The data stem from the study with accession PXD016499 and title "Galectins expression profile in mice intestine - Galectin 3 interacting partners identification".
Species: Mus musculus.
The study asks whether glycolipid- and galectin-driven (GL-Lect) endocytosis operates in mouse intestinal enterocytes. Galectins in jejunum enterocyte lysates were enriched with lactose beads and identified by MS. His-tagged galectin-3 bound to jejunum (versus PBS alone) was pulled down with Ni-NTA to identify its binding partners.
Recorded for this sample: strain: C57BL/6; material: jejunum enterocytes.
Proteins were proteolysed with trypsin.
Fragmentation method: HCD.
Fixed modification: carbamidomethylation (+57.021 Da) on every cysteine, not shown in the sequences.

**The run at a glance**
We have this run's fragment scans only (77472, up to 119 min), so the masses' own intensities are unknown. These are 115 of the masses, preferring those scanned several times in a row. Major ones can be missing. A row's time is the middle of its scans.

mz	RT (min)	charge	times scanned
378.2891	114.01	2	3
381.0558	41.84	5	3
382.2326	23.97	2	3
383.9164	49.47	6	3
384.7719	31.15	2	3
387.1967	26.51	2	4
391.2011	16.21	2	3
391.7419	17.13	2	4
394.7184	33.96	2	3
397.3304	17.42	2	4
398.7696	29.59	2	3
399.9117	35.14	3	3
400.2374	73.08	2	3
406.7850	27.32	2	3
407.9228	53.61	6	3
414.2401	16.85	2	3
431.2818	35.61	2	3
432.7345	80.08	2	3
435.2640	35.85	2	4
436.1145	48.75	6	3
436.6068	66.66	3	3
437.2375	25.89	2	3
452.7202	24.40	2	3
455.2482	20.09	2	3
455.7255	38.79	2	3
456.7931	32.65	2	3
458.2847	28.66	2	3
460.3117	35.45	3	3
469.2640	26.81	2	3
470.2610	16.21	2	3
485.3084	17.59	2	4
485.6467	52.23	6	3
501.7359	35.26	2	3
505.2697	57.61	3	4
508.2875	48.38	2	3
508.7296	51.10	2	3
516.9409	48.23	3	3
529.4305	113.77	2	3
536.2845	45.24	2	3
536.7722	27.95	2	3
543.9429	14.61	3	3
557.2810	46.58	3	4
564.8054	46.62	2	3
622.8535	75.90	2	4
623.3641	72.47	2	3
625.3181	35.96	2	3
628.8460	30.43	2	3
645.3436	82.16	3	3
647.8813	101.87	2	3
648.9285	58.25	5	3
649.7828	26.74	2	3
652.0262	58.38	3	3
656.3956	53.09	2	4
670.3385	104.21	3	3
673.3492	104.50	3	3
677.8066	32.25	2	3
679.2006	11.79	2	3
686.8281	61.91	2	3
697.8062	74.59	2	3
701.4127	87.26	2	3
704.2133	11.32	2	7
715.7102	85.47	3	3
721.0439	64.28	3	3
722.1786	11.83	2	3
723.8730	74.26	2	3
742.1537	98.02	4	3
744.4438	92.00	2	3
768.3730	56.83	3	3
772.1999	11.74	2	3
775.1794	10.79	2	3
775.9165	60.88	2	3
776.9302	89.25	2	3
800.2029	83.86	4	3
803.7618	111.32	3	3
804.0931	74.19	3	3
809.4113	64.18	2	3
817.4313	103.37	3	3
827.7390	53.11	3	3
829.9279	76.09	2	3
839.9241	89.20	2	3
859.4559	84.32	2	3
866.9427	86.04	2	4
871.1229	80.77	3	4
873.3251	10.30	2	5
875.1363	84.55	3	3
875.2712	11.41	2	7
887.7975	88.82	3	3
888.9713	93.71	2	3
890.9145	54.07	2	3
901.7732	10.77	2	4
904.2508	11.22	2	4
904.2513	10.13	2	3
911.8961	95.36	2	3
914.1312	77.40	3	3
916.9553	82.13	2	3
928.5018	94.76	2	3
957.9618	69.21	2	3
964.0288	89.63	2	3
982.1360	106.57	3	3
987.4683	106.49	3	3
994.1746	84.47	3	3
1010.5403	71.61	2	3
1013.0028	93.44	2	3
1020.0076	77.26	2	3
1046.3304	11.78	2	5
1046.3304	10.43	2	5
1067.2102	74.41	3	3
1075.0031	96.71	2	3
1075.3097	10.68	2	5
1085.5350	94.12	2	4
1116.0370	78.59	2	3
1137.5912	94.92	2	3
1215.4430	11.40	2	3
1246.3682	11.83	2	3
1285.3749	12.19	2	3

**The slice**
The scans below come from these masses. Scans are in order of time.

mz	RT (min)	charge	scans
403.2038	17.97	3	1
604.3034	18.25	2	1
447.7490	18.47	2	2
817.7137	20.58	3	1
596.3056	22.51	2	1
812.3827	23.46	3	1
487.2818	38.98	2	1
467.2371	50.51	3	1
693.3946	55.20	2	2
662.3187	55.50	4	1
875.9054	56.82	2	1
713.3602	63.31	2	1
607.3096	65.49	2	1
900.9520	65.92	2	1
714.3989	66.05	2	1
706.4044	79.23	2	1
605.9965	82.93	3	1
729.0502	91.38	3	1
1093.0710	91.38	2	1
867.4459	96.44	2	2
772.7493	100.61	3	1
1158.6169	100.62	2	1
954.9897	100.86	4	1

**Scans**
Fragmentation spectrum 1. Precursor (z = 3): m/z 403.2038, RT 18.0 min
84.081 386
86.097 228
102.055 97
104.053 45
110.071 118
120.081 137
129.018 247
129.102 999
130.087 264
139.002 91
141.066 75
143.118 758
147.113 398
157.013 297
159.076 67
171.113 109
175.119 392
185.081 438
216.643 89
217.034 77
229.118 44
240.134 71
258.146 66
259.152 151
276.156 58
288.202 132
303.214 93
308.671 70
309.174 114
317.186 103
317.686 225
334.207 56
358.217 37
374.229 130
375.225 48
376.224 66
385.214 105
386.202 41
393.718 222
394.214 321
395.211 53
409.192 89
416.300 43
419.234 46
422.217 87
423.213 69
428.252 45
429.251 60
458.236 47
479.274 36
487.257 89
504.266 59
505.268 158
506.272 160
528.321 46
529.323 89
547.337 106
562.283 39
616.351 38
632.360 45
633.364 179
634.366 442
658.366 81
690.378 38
Assigned peaks:
mz,ion
84.081,imm(K-17)
86.097,imm(L/I)
102.055,imm(E)
104.053,imm(M)
129.102,y1-18
130.087,y1-17
147.113,y1
159.076,a2
376.224,y3
393.718,y7-17^2+
429.251,y4-18
562.283,y5
690.378,y6
Candidate sequences:
  GEM(ox)AIKDAQTK (0.90)

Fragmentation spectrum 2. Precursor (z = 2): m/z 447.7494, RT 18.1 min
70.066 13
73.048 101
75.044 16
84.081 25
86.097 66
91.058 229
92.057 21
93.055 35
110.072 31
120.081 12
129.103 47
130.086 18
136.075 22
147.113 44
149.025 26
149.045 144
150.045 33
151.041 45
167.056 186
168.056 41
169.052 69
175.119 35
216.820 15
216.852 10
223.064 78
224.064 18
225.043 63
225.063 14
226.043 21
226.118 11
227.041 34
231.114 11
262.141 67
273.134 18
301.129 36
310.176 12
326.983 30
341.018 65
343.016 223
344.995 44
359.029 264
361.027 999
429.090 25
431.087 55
Assigned peaks:
mz,ion
86.097,imm(L/I)
110.072,imm(H)
175.119,y1
Candidate sequences:
  INQNLHR (0.60)

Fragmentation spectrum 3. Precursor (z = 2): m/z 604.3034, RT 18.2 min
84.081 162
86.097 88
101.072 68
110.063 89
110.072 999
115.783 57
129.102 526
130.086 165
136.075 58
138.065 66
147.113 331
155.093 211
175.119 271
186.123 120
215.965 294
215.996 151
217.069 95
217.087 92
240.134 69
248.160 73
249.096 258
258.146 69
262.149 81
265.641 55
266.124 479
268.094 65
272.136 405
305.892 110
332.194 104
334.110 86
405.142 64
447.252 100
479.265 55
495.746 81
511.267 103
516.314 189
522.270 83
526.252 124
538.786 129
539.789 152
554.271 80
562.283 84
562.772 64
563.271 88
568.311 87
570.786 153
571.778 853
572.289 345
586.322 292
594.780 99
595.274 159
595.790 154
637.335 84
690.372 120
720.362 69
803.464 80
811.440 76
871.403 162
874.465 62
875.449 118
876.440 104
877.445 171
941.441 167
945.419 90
Same neutral mass as scan 1, at another charge and at about the same time. Shared peaks include that scan's y1, y5 and y6.
Assigned peaks:
mz,ion
84.081,imm(K-17)
86.097,imm(L/I)
101.072,imm(Q)
129.102,y1-18
130.086,y1-17
147.113,y1
248.160,y2
334.110,b3
405.142,b4
447.252,y4
511.267,y9^2+
562.283,y5
595.790,parent-17^2+
690.372,y6
803.464,y7
Candidate sequences:
  GEM(ox)AIKDAQTK (0.90)

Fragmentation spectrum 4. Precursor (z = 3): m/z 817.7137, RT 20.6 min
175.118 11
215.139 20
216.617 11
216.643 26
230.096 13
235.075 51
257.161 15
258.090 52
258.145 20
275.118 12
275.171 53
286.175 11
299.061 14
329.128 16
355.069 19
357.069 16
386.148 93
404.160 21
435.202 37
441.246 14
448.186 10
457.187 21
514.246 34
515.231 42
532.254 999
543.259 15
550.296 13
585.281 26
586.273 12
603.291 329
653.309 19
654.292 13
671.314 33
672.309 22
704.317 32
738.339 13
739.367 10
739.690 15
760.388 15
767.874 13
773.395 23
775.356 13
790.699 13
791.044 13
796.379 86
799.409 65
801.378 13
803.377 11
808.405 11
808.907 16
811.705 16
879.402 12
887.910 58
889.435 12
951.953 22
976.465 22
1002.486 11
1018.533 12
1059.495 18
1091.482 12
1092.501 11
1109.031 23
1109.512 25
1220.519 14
Assigned peaks:
mz,ion
235.075,b2
257.161,y2-18
258.145,y2-17
275.171,y2
448.186,b4
543.259,b10-17^2+
672.309,b12-17^2+
738.339,b13^2+
739.690,y19^3+
760.388,y6
796.379,parent-64^3+
811.705,parent-18^3+
879.402,y15-17^2+
887.910,y15^2+
889.435,y7
951.953,y16^2+
976.465,y8
1002.486,y17^2+
1059.495,y18^2+
1091.482,y9
1109.031,y19^2+
1220.519,y10
Candidate sequences:
  SM(ox)VNTKPEKAEEDSEEAREQK (0.99)

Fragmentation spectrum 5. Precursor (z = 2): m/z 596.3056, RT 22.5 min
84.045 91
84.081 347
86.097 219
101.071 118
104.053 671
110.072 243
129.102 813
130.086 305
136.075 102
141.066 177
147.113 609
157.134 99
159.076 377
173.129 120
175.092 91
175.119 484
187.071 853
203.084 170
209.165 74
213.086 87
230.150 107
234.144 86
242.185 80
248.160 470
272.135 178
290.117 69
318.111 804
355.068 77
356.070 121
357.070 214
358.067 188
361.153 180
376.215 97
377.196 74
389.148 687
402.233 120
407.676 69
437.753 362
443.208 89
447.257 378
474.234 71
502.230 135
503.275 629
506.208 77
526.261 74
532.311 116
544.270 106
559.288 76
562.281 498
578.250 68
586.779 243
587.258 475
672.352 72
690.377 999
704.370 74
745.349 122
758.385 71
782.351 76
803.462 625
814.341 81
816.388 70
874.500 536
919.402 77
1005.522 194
Compared with scan 1, this peptide measures about 15.99 Da lighter. The peaks in common include that scan's y1, y3, y5 and y6.
Assigned peaks:
mz,ion
84.045,imm(E-18)
84.081,imm(K-17)
86.097,imm(L/I)
101.071,imm(Q)
104.053,imm(M)
129.102,y1-18
130.086,y1-17
147.113,y1
159.076,a2
175.092,internal MA-28
187.071,b2
203.084,internal MA
230.150,y2-18
242.185,internal IK
248.160,y2
290.117,a3
318.111,b3
361.153,a4
376.215,y3
389.148,b4
402.233,y7^2+
437.753,y8^2+
447.257,y4
474.234,a5
502.230,b5
503.275,y9^2+
544.270,y5-18
559.288,y10-17^2+
562.281,y5
690.377,y6
745.349,b7
803.462,y7
816.388,b8
874.500,y8
Candidate sequences:
  GEMAIKDAQTK (0.99)

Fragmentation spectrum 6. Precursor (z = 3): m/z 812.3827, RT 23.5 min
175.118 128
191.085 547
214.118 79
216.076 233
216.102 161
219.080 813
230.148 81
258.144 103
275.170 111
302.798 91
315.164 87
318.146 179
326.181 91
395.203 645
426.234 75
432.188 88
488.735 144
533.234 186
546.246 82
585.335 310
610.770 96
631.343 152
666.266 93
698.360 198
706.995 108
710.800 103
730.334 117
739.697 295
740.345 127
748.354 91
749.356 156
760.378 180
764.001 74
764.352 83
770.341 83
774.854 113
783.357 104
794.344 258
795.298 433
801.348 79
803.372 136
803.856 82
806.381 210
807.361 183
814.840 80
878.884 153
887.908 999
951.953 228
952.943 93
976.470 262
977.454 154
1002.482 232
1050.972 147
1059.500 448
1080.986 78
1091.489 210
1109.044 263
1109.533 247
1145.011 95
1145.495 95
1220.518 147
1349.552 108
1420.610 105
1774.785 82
Relative to scan 4, this peptide measures about 15.99 Da lighter. Shared peaks include that scan's y8, y9, y10, y15^2+, y16^2+, y17^2+, y18^2+ and y19^2+. Moved by the same mass, divided by the ion's charge: scan 4's b2 to 219.080, b4 to 432.188, b13^2+ to 730.334.
Assigned peaks:
mz,ion
191.085,a2
214.118,internal VN
219.080,b2
230.148,internal TK
258.144,y2-17
275.170,y2
315.164,internal VNT
318.146,b3
426.234,internal PEKA
432.188,b4
488.735,y8^2+
533.234,b5
546.246,y9^2+
610.770,y10^2+
631.343,y5
710.800,y12^2+
730.334,b13^2+
760.378,y6
774.854,y13^2+
806.381,parent-18^3+
878.884,y15-18^2+
887.908,y15^2+
951.953,y16^2+
976.470,y8
1002.482,y17^2+
1050.972,y18-17^2+
1059.500,y18^2+
1080.986,b19^2+
1091.489,y9
1109.044,y19^2+
1145.011,b20^2+
1220.518,y10
1349.552,y11
1420.610,y12
1774.785,y15
Candidate sequences:
  SMVNTKPEKAEEDSEEAREQK (0.99)

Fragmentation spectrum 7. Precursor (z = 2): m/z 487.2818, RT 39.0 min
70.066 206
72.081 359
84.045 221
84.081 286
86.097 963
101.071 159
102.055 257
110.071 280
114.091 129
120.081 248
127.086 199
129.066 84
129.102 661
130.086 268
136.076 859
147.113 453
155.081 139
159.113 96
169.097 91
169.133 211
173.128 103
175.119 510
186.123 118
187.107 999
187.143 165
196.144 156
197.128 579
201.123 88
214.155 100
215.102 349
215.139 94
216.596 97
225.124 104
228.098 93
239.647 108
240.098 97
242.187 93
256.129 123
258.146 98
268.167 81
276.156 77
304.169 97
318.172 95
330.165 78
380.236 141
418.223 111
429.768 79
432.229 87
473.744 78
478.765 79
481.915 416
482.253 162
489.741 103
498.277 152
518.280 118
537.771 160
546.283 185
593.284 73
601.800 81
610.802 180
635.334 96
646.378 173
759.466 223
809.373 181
Assigned peaks:
mz,ion
72.081,imm(V)
84.045,imm(E-18)
84.081,imm(K-17)
86.097,imm(L/I)
102.055,imm(E)
129.102,y1-18
130.086,y1-17
147.113,y1
187.107,a2
215.102,b2
258.146,y2-18
276.156,y2
380.236,y6^2+
429.768,y7^2+
478.765,parent-17^2+
518.280,y4
646.378,y5
759.466,y6
Candidate sequences:
  DVLKEIEK (0.99)

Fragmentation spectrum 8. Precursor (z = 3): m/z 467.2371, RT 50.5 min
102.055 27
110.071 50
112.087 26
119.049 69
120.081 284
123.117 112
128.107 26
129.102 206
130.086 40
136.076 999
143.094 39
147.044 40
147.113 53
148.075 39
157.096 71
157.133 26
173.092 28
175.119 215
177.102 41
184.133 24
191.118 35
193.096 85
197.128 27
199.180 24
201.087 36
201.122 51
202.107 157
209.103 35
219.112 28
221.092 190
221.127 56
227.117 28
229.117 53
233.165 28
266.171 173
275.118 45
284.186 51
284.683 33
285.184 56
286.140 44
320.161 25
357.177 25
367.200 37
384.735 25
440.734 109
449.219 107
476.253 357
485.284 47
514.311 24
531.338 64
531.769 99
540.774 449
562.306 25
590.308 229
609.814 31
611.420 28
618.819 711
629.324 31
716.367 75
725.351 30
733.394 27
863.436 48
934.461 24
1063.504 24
Assigned peaks:
mz,ion
102.055,imm(E)
112.087,imm(R-17)
120.081,imm(F)
129.102,internal GV-28
136.076,imm(Y)
157.096,internal GV
173.092,internal EA-28
175.119,y1
191.118,internal AF-28
193.096,a2
201.087,internal EA
201.122,internal SL
219.112,internal AF
221.092,b2
229.117,internal VE
266.171,y4^2+
286.140,internal GVE
320.161,b3
357.177,internal GVEA
367.200,y6^2+
440.734,y7^2+
476.253,y8^2+
514.311,y4-17
531.338,y4
531.769,y9-18^2+
540.774,y9^2+
590.308,y10^2+
609.814,y11-18^2+
618.819,y11^2+
716.367,y6-17
733.394,y6
863.436,y7-17
Candidate sequences:
  YGVEAFSDSLRR (0.99)

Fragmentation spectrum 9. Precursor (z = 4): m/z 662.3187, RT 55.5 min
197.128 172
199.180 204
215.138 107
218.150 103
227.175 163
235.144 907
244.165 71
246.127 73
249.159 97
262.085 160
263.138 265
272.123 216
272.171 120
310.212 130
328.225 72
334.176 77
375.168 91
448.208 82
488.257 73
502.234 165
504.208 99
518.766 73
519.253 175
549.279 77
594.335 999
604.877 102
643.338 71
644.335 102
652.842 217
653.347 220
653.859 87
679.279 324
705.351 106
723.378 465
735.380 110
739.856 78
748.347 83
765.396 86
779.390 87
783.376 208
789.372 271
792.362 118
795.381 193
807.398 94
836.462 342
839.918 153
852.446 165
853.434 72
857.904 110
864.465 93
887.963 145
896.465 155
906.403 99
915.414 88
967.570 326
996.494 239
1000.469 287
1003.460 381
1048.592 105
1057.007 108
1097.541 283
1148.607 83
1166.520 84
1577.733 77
Assigned peaks:
mz,ion
235.144,a2
263.138,b2
272.123,internal AAE
334.176,b3
375.168,internal YPN
448.208,y4
502.234,y9^2+
504.208,internal EYPN
519.253,y5
679.279,y6
789.372,y14^2+
792.362,y7
795.381,y22^3+
857.904,y15^2+
906.403,y8
915.414,y16^2+
1000.469,y18^2+
1003.460,y9
1057.007,y19^2+
1166.520,y10
1577.733,y14
Candidate sequences:
  YVAAELGLDHPGKEYPNICAGTDR (0.99)
Probably mixed in: LLTCIEPPQPR, 2+, precursor 662.36. Ions: b2 227.175, y2 272.171, b3 328.225, y5 594.335, y6 723.378, y7 836.462, y8 996.494, y9 1097.541

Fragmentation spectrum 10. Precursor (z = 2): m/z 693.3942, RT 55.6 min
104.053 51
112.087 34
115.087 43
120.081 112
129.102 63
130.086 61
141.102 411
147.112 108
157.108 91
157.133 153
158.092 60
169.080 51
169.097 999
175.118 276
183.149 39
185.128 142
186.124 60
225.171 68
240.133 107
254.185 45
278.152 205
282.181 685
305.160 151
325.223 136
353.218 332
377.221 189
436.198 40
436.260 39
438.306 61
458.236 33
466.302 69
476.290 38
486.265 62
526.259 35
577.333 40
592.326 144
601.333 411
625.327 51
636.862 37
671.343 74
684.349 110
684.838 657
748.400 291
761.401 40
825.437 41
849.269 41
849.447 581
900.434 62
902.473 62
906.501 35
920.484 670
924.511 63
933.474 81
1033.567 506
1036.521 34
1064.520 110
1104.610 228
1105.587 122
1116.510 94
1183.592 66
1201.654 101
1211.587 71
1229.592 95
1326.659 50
Assigned peaks:
mz,ion
104.053,imm(M)
129.102,y1-18
130.086,y1-17
141.102,internal AP-28
147.112,y1
157.133,a2
169.097,internal AP
185.128,b2
240.133,internal APA
254.185,a3
278.152,y2
282.181,b3
325.223,a4
353.218,b4
377.221,y3
438.306,a5
466.302,b5
476.290,y4
577.333,y5
592.326,y12-18^2+
601.333,y12^2+
748.400,y7
849.447,y8
902.473,y9-18
920.484,y9
1033.567,y10
1104.610,y11
1201.654,y12
Candidate sequences:
  LAPALATGNTVVMK (0.99)

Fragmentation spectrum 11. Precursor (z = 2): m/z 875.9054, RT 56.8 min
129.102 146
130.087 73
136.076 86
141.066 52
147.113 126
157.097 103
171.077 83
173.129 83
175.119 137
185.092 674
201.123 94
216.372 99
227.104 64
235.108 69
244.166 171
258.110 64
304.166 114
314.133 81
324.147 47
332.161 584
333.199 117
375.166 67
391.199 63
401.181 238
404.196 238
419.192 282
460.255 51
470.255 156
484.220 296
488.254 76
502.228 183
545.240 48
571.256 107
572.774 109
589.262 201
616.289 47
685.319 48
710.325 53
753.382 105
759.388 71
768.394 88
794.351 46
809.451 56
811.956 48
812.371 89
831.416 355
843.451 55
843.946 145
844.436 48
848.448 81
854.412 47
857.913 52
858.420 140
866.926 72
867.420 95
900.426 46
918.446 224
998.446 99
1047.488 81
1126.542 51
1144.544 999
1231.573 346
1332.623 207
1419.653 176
Assigned peaks:
mz,ion
129.102,y1-18
130.087,y1-17
136.076,imm(Y)
147.113,y1
157.097,a2
185.092,b2
227.104,internal PE
235.108,internal FS
304.166,a3
314.133,internal SPE
324.147,internal HW
332.161,b3
391.199,a4
401.181,b4-18
419.192,b4
470.255,y3
502.228,b5-18
572.774,y9^2+
589.262,b6-18
616.289,y10^2+
710.325,y12^2+
812.371,y14^2+
831.416,y6
900.426,y7-18
918.446,y7
1047.488,y8
1126.542,y9-18
1144.544,y9
1231.573,y10
1332.623,y11
1419.653,y12
Candidate sequences:
  (+26)-TGFSTSPESPYTHWK (0.85)

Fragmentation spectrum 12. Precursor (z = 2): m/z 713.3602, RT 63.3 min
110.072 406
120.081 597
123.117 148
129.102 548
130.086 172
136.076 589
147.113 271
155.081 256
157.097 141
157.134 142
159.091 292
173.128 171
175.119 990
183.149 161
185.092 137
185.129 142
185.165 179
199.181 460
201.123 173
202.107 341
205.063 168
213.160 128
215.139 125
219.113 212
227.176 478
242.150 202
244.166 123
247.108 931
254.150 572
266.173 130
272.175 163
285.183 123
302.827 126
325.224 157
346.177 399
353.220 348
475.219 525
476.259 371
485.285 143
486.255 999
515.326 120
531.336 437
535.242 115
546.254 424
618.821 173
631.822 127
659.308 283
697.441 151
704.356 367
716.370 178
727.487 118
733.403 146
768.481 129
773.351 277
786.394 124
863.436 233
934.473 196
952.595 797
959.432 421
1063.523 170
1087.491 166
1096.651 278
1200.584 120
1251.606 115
Against scan 8, this peptide measures about 26.02 Da heavier. Shared peaks include scan 8's y1, y4, y6, y8^2+ and y11^2+. Shifted by that mass: scan 8's b2 to 247.108, b3 to 346.177.
Assigned peaks:
mz,ion
120.081,imm(F)
136.076,imm(Y)
175.119,y1
219.113,a2
247.108,b2
346.177,b3
475.219,b4
476.259,y8^2+
531.336,y4
546.254,b5
618.821,y11^2+
704.356,parent-18^2+
716.370,y6-17
733.403,y6
863.436,y7-17
934.473,y8-17
1063.523,y9-17
1251.606,b11
Candidate sequences:
  (+26)-YGVEAFSDSLRR (0.90)

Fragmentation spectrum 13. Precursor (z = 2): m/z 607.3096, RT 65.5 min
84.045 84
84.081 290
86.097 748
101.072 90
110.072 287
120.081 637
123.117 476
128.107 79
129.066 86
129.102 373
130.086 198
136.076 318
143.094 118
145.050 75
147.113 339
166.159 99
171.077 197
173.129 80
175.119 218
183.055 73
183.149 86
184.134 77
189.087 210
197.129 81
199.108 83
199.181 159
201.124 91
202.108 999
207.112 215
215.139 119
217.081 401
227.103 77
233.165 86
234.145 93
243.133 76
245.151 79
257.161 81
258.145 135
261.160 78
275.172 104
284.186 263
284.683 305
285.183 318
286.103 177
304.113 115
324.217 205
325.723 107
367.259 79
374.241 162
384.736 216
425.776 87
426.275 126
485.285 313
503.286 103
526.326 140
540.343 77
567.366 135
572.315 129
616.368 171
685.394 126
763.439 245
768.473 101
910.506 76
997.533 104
Assigned peaks:
mz,ion
84.045,imm(E-18)
84.081,imm(K-17)
86.097,imm(L/I)
101.072,imm(Q)
120.081,imm(F)
129.102,y1-18
130.086,y1-17
147.113,y1
189.087,a2
217.081,b2
257.161,y2-18
258.145,y2-17
275.172,y2
286.103,b3-18
304.113,b3
374.241,y3
503.286,y4
616.368,y5
763.439,y6
910.506,y7
997.533,y8
Candidate sequences:
  TDSFFLEVQK (0.99)

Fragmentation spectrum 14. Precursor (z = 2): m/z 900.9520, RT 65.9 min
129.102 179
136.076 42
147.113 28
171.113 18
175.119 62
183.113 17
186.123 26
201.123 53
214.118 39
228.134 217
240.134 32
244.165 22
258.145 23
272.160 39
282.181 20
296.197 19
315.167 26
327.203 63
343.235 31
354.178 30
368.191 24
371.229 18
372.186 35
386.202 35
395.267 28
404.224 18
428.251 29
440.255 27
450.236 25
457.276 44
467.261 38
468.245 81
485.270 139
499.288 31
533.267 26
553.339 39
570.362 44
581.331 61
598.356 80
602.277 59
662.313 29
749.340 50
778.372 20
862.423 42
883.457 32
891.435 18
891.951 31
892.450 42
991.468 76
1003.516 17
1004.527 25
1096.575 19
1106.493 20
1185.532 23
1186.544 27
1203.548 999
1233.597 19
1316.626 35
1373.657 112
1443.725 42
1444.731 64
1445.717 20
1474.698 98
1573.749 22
Assigned peaks:
mz,ion
171.113,internal GI
175.119,y1
183.113,internal VT-18
186.123,internal NV-28
201.123,internal VT
214.118,internal NV
228.134,b2
240.134,internal VTG-18
258.145,internal VTG
272.160,internal TGI
315.167,internal NVT
327.203,b3
371.229,internal VTGI
372.186,internal NVTG
404.224,y3
428.251,b4
457.276,a5
467.261,b5-18
468.245,b5-17
485.270,b5
533.267,y4
570.362,a6
581.331,b6-17
598.356,b6
602.277,y10^2+
662.313,y5
749.340,y6
862.423,y7
891.951,parent-18^2+
892.450,parent-18^2+ 13C
991.468,y8
1106.493,y9
1185.532,y10-18
1186.544,y10-18 13C
1203.548,y10
1316.626,y11
1373.657,y12
1474.698,y13
Candidate sequences:
  INVTGIPDELSEEQTR (0.99)

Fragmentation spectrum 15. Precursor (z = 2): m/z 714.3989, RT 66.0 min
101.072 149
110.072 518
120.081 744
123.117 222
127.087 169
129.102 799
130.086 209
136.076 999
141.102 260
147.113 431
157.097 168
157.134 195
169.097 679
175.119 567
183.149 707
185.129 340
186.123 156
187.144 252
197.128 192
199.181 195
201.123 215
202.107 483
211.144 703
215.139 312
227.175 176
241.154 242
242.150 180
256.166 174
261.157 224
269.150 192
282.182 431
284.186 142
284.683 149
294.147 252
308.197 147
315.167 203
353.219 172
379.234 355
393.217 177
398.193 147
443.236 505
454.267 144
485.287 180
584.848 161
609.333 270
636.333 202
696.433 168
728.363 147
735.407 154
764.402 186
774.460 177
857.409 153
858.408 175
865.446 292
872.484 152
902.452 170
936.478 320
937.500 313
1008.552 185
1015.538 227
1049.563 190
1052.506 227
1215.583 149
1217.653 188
Assigned peaks:
mz,ion
129.102,y1-18
130.086,y1-17
147.113,y1
183.149,a2
211.144,b2
256.166,internal ALA
282.182,internal PAL
294.147,y2
308.197,b3
315.167,internal NTV
353.219,internal APAL
379.234,b4
393.217,y3
454.267,internal PALAT
609.333,y12^2+
636.333,y13-17^2+
764.402,y7
865.446,y8
872.484,y9-64
936.478,y9
1049.563,y10
1217.653,y12
Candidate sequences:
  (+26)-LAPALATGNTVVM(ox)K (0.90)

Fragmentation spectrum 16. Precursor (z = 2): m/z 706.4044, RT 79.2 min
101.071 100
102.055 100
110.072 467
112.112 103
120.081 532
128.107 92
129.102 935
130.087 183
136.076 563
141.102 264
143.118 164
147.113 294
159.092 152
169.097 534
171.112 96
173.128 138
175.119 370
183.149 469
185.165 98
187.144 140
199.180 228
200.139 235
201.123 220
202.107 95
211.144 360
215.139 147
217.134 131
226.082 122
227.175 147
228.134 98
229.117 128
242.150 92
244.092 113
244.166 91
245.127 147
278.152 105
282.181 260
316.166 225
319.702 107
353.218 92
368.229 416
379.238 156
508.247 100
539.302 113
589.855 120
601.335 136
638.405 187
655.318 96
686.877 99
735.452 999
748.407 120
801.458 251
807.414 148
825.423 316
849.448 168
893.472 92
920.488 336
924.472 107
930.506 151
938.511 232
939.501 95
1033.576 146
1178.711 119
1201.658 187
Compared with scan 15, this peptide measures about 15.99 Da lighter. Recurring here: that scan's b2, b4 and y1. Shifted by that mass: scan 15's y2 to 278.152, y7 to 748.407, y8 to 849.448, y9 to 920.488, y10 to 1033.576.
Assigned peaks:
mz,ion
112.112,a1
129.102,y1-18
130.087,y1-17
147.113,y1
183.149,a2
211.144,b2
278.152,y2
379.238,b4
601.335,y12^2+
748.407,y7
849.448,y8
920.488,y9
1033.576,y10
1201.658,y12
Candidate sequences:
  (+26)-LAPALATGNTVVMK (0.85)

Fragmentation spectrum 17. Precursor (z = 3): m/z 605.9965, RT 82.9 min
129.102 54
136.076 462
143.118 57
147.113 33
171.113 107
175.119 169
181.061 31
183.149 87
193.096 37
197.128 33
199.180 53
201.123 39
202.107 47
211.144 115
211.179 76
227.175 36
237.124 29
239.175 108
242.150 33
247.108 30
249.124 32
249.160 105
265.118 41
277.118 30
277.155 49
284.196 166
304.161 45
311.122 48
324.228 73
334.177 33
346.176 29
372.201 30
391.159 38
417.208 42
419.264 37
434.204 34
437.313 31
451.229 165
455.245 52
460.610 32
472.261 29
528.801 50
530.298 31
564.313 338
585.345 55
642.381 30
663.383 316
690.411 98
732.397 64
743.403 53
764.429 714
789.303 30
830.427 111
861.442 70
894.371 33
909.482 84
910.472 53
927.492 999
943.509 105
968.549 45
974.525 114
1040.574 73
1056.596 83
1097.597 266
Assigned peaks:
mz,ion
136.076,imm(Y)
175.119,y1
372.201,y7^2+
472.261,y9^2+
528.801,y10^2+
585.345,y11^2+
690.411,y13^2+
743.403,y7
830.427,y8
943.509,y9
968.549,b9-18
1056.596,y10
Candidate sequences:
  ESGYPLIILSHGLGGFR (0.90)
Probably mixed in: LGIYTVLFER, 2+, precursor 605.85. Ions: b2 171.113, b3 284.196, y2 304.161, y3 451.229, y4 564.313, y5 663.383, y6 764.429, y7 927.492, y8 1040.574, y9 1097.597

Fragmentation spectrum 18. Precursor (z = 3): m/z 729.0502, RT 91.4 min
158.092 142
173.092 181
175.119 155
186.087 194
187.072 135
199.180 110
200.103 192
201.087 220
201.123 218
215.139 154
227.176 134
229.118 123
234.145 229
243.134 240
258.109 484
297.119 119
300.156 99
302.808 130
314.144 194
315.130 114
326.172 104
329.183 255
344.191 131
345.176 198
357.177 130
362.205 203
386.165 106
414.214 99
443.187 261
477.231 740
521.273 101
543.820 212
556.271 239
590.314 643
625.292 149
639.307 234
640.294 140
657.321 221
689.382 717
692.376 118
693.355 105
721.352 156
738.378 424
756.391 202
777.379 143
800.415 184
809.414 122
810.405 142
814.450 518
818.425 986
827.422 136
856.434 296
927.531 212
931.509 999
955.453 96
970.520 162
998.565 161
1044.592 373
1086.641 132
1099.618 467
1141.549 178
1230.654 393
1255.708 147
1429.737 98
Assigned peaks:
mz,ion
158.092,a2
173.092,y3-17^2+
186.087,b2
187.072,internal GE
199.180,internal IL-28
200.103,internal AQ
201.123,internal TV
215.139,internal LT
227.176,internal IL
229.118,internal EV
234.145,y2
243.134,internal EL
258.109,internal QE
297.119,b3-17
300.156,internal GEI
314.144,b3
315.130,internal QGE
344.191,y3-18
345.176,y3-17
357.177,internal LDQ
362.205,y3
386.165,internal AQGE
443.187,b4
477.231,y4
556.271,b5
590.314,y5
639.307,b6-18
640.294,b6-17
657.321,b6
689.382,y6
738.378,b7-18
756.391,b7
800.415,y7-18
809.414,b8-18
810.405,b8-17
818.425,y7
827.422,b8
931.509,y8
1044.592,y9
1141.549,b11
1230.654,y11
1429.737,y13
Candidate sequences:
  NAQELTVAQGEILEVLDQSK (0.99)

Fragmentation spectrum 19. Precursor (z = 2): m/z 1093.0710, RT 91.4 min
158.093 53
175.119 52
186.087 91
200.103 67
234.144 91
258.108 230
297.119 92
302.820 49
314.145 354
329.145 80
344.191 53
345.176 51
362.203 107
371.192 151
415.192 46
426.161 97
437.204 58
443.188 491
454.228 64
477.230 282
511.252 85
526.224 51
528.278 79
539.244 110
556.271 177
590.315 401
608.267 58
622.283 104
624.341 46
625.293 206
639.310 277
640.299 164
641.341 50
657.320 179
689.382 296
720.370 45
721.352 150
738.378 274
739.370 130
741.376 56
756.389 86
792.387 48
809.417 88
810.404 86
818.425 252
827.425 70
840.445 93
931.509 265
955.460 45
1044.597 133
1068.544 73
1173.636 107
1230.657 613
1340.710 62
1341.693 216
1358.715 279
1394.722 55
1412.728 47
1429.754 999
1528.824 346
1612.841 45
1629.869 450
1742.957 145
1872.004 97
Same neutral mass as scan 18, in a different charge state and at about the same time. Shared peaks include scan 18's y4, y5, y6, y7, y8, y9, y11 and y13.
Assigned peaks:
mz,ion
158.093,a2
186.087,b2
200.103,internal AQ
234.144,y2
258.108,internal QE
297.119,b3-17
314.145,b3
329.145,internal AQE
344.191,y3-18
345.176,y3-17
362.203,y3
371.192,internal QEL
415.192,a4
426.161,b4-17
443.188,b4
477.230,y4
528.278,a5
539.244,b5-17
556.271,b5
590.315,y5
639.310,b6-18
640.299,b6-17
657.320,b6
689.382,y6
738.378,b7-18
756.389,b7
809.417,b8-18
810.404,b8-17
818.425,y7
827.425,b8
931.509,y8
1044.597,y9
1173.636,y10
1230.657,y11
1340.710,y12-18
1341.693,y12-17
1358.715,y12
1412.728,y13-17
1429.754,y13
1528.824,y14
1612.841,y15-17
1629.869,y15
1742.957,y16
1872.004,y17
Candidate sequences:
  NAQELTVAQGEILEVLDQSK (0.99)

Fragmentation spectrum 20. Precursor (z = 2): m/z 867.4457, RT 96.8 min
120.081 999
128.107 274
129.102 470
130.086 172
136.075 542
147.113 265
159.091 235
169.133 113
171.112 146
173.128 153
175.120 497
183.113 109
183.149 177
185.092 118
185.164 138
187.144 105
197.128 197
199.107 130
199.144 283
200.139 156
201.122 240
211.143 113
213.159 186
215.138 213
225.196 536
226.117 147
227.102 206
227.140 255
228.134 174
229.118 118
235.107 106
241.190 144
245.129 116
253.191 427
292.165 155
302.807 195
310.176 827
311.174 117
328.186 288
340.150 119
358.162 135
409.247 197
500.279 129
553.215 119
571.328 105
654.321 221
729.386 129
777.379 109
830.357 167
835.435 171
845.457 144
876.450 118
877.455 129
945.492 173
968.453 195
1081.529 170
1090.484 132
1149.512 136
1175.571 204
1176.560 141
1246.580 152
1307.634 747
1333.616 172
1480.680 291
Assigned peaks: none made
Candidate sequences: no peptide assigned

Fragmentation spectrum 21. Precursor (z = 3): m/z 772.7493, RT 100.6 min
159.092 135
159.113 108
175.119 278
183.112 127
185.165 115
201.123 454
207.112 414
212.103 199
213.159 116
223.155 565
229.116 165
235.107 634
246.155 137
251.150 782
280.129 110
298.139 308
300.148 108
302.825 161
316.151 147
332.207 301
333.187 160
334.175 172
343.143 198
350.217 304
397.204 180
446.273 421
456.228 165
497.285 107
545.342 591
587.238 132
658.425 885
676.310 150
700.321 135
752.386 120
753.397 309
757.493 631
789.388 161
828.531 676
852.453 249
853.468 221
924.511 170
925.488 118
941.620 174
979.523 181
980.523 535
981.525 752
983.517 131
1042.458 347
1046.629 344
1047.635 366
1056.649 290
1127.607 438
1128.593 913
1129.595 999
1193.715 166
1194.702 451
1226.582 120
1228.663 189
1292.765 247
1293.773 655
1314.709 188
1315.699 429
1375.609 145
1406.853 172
Assigned peaks:
mz,ion
175.119,y1
207.112,a2
235.107,b2
246.155,y2
333.187,y3
334.175,b3
343.143,internal PNM
446.273,y4
456.228,internal PNMI
545.342,y5
658.425,y6
676.310,b6
757.493,y7
789.388,b7
828.531,y8
941.620,y9
983.517,y20-17^2+
1056.649,y10
1375.609,b14
Candidate sequences:
  SFVPNMIGGASQADLAVLVISAR (0.99)

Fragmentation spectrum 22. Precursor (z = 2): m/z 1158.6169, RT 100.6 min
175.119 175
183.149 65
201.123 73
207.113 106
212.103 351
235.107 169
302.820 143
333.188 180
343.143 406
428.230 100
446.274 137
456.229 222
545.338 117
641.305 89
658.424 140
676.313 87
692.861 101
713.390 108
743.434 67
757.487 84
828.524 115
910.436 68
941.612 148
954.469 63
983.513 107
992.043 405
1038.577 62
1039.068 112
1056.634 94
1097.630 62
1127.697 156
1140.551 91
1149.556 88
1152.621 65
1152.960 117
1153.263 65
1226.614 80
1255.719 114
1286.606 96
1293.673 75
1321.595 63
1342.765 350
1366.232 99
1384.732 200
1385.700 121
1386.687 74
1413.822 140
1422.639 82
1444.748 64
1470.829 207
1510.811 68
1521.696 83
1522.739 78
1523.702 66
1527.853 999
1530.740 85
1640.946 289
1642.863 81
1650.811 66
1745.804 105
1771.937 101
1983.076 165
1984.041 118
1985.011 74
The same neutral mass as scan 21, in a different charge state and at about the same time. The peaks in common include scan 21's y3, y4, y5, y6, y7, y8, y9 and y10.
Assigned peaks:
mz,ion
175.119,y1
201.123,internal IS
207.113,a2
212.103,internal PN
235.107,b2
333.188,y3
343.143,internal PNM
446.274,y4
456.229,internal PNMI
545.338,y5
658.424,y6
676.313,b6
757.487,y7
828.524,y8
941.612,y9
983.513,y20-17^2+
992.043,y20^2+
1056.634,y10
1127.697,y11
1255.719,y12
1342.765,y13
1413.822,y14
1470.829,y15
1510.811,y16-17
1527.853,y16
1640.946,y17
1771.937,b18
1983.076,y20
1984.041,b20
Candidate sequences:
  SFVPNMIGGASQADLAVLVISAR (0.90)

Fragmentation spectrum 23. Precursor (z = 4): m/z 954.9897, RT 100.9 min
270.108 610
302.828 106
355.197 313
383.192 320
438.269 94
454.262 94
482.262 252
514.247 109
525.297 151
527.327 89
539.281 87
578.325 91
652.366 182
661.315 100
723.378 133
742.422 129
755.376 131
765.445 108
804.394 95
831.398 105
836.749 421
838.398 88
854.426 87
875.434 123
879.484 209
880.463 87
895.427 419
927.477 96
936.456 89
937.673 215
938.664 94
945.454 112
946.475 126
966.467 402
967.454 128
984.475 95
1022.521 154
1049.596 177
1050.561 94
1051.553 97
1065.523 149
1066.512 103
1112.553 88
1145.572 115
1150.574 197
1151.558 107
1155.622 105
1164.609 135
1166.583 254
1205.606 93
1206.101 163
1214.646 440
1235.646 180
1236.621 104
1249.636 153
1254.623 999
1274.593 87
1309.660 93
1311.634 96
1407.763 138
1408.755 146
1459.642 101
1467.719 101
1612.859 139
Assigned peaks:
mz,ion
270.108,b3
355.197,a4
383.192,b4
454.262,a5
482.262,b5
525.297,y10^2+
527.327,y5
539.281,b6
652.366,b7
742.422,y7
765.445,b8
804.394,y22^3+
836.749,y23^3+
879.484,y8
984.475,y27^3+
1049.596,y10
1050.561,b11-18
1112.553,y31^3+
1145.572,y32^3+
1164.609,y11
1206.101,y22^2+
1235.646,y12
1254.623,y23^2+
1467.719,y27-17^2+
Candidate sequences:
  DPGIVGLLTSDQLPPGHCIFYGMIADGIHTNPAALR (0.90)

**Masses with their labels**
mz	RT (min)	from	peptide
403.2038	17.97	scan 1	GEM(ox)AIKDAQTK
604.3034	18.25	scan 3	GEM(ox)AIKDAQTK
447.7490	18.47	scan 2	INQNLHR (uncertain)
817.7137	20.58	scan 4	SM(ox)VNTKPEKAEEDSEEAREQK
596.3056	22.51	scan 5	GEMAIKDAQTK
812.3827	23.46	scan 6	SMVNTKPEKAEEDSEEAREQK
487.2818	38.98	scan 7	DVLKEIEK
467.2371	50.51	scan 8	YGVEAFSDSLRR
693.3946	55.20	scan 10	LAPALATGNTVVMK
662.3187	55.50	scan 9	YVAAELGLDHPGKEYPNICAGTDR
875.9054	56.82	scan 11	(+26)-TGFSTSPESPYTHWK
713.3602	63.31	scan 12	(+26)-YGVEAFSDSLRR
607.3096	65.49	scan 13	TDSFFLEVQK
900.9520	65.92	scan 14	INVTGIPDELSEEQTR
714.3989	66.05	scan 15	(+26)-LAPALATGNTVVM(ox)K
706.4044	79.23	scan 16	(+26)-LAPALATGNTVVMK
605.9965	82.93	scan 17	ESGYPLIILSHGLGGFR
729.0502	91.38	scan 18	NAQELTVAQGEILEVLDQSK
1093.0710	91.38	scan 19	NAQELTVAQGEILEVLDQSK
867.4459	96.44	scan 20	not assigned
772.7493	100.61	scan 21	SFVPNMIGGASQADLAVLVISAR
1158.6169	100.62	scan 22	SFVPNMIGGASQADLAVLVISAR
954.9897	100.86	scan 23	DPGIVGLLTSDQLPPGHCIFYGMIADGIHTNPAALR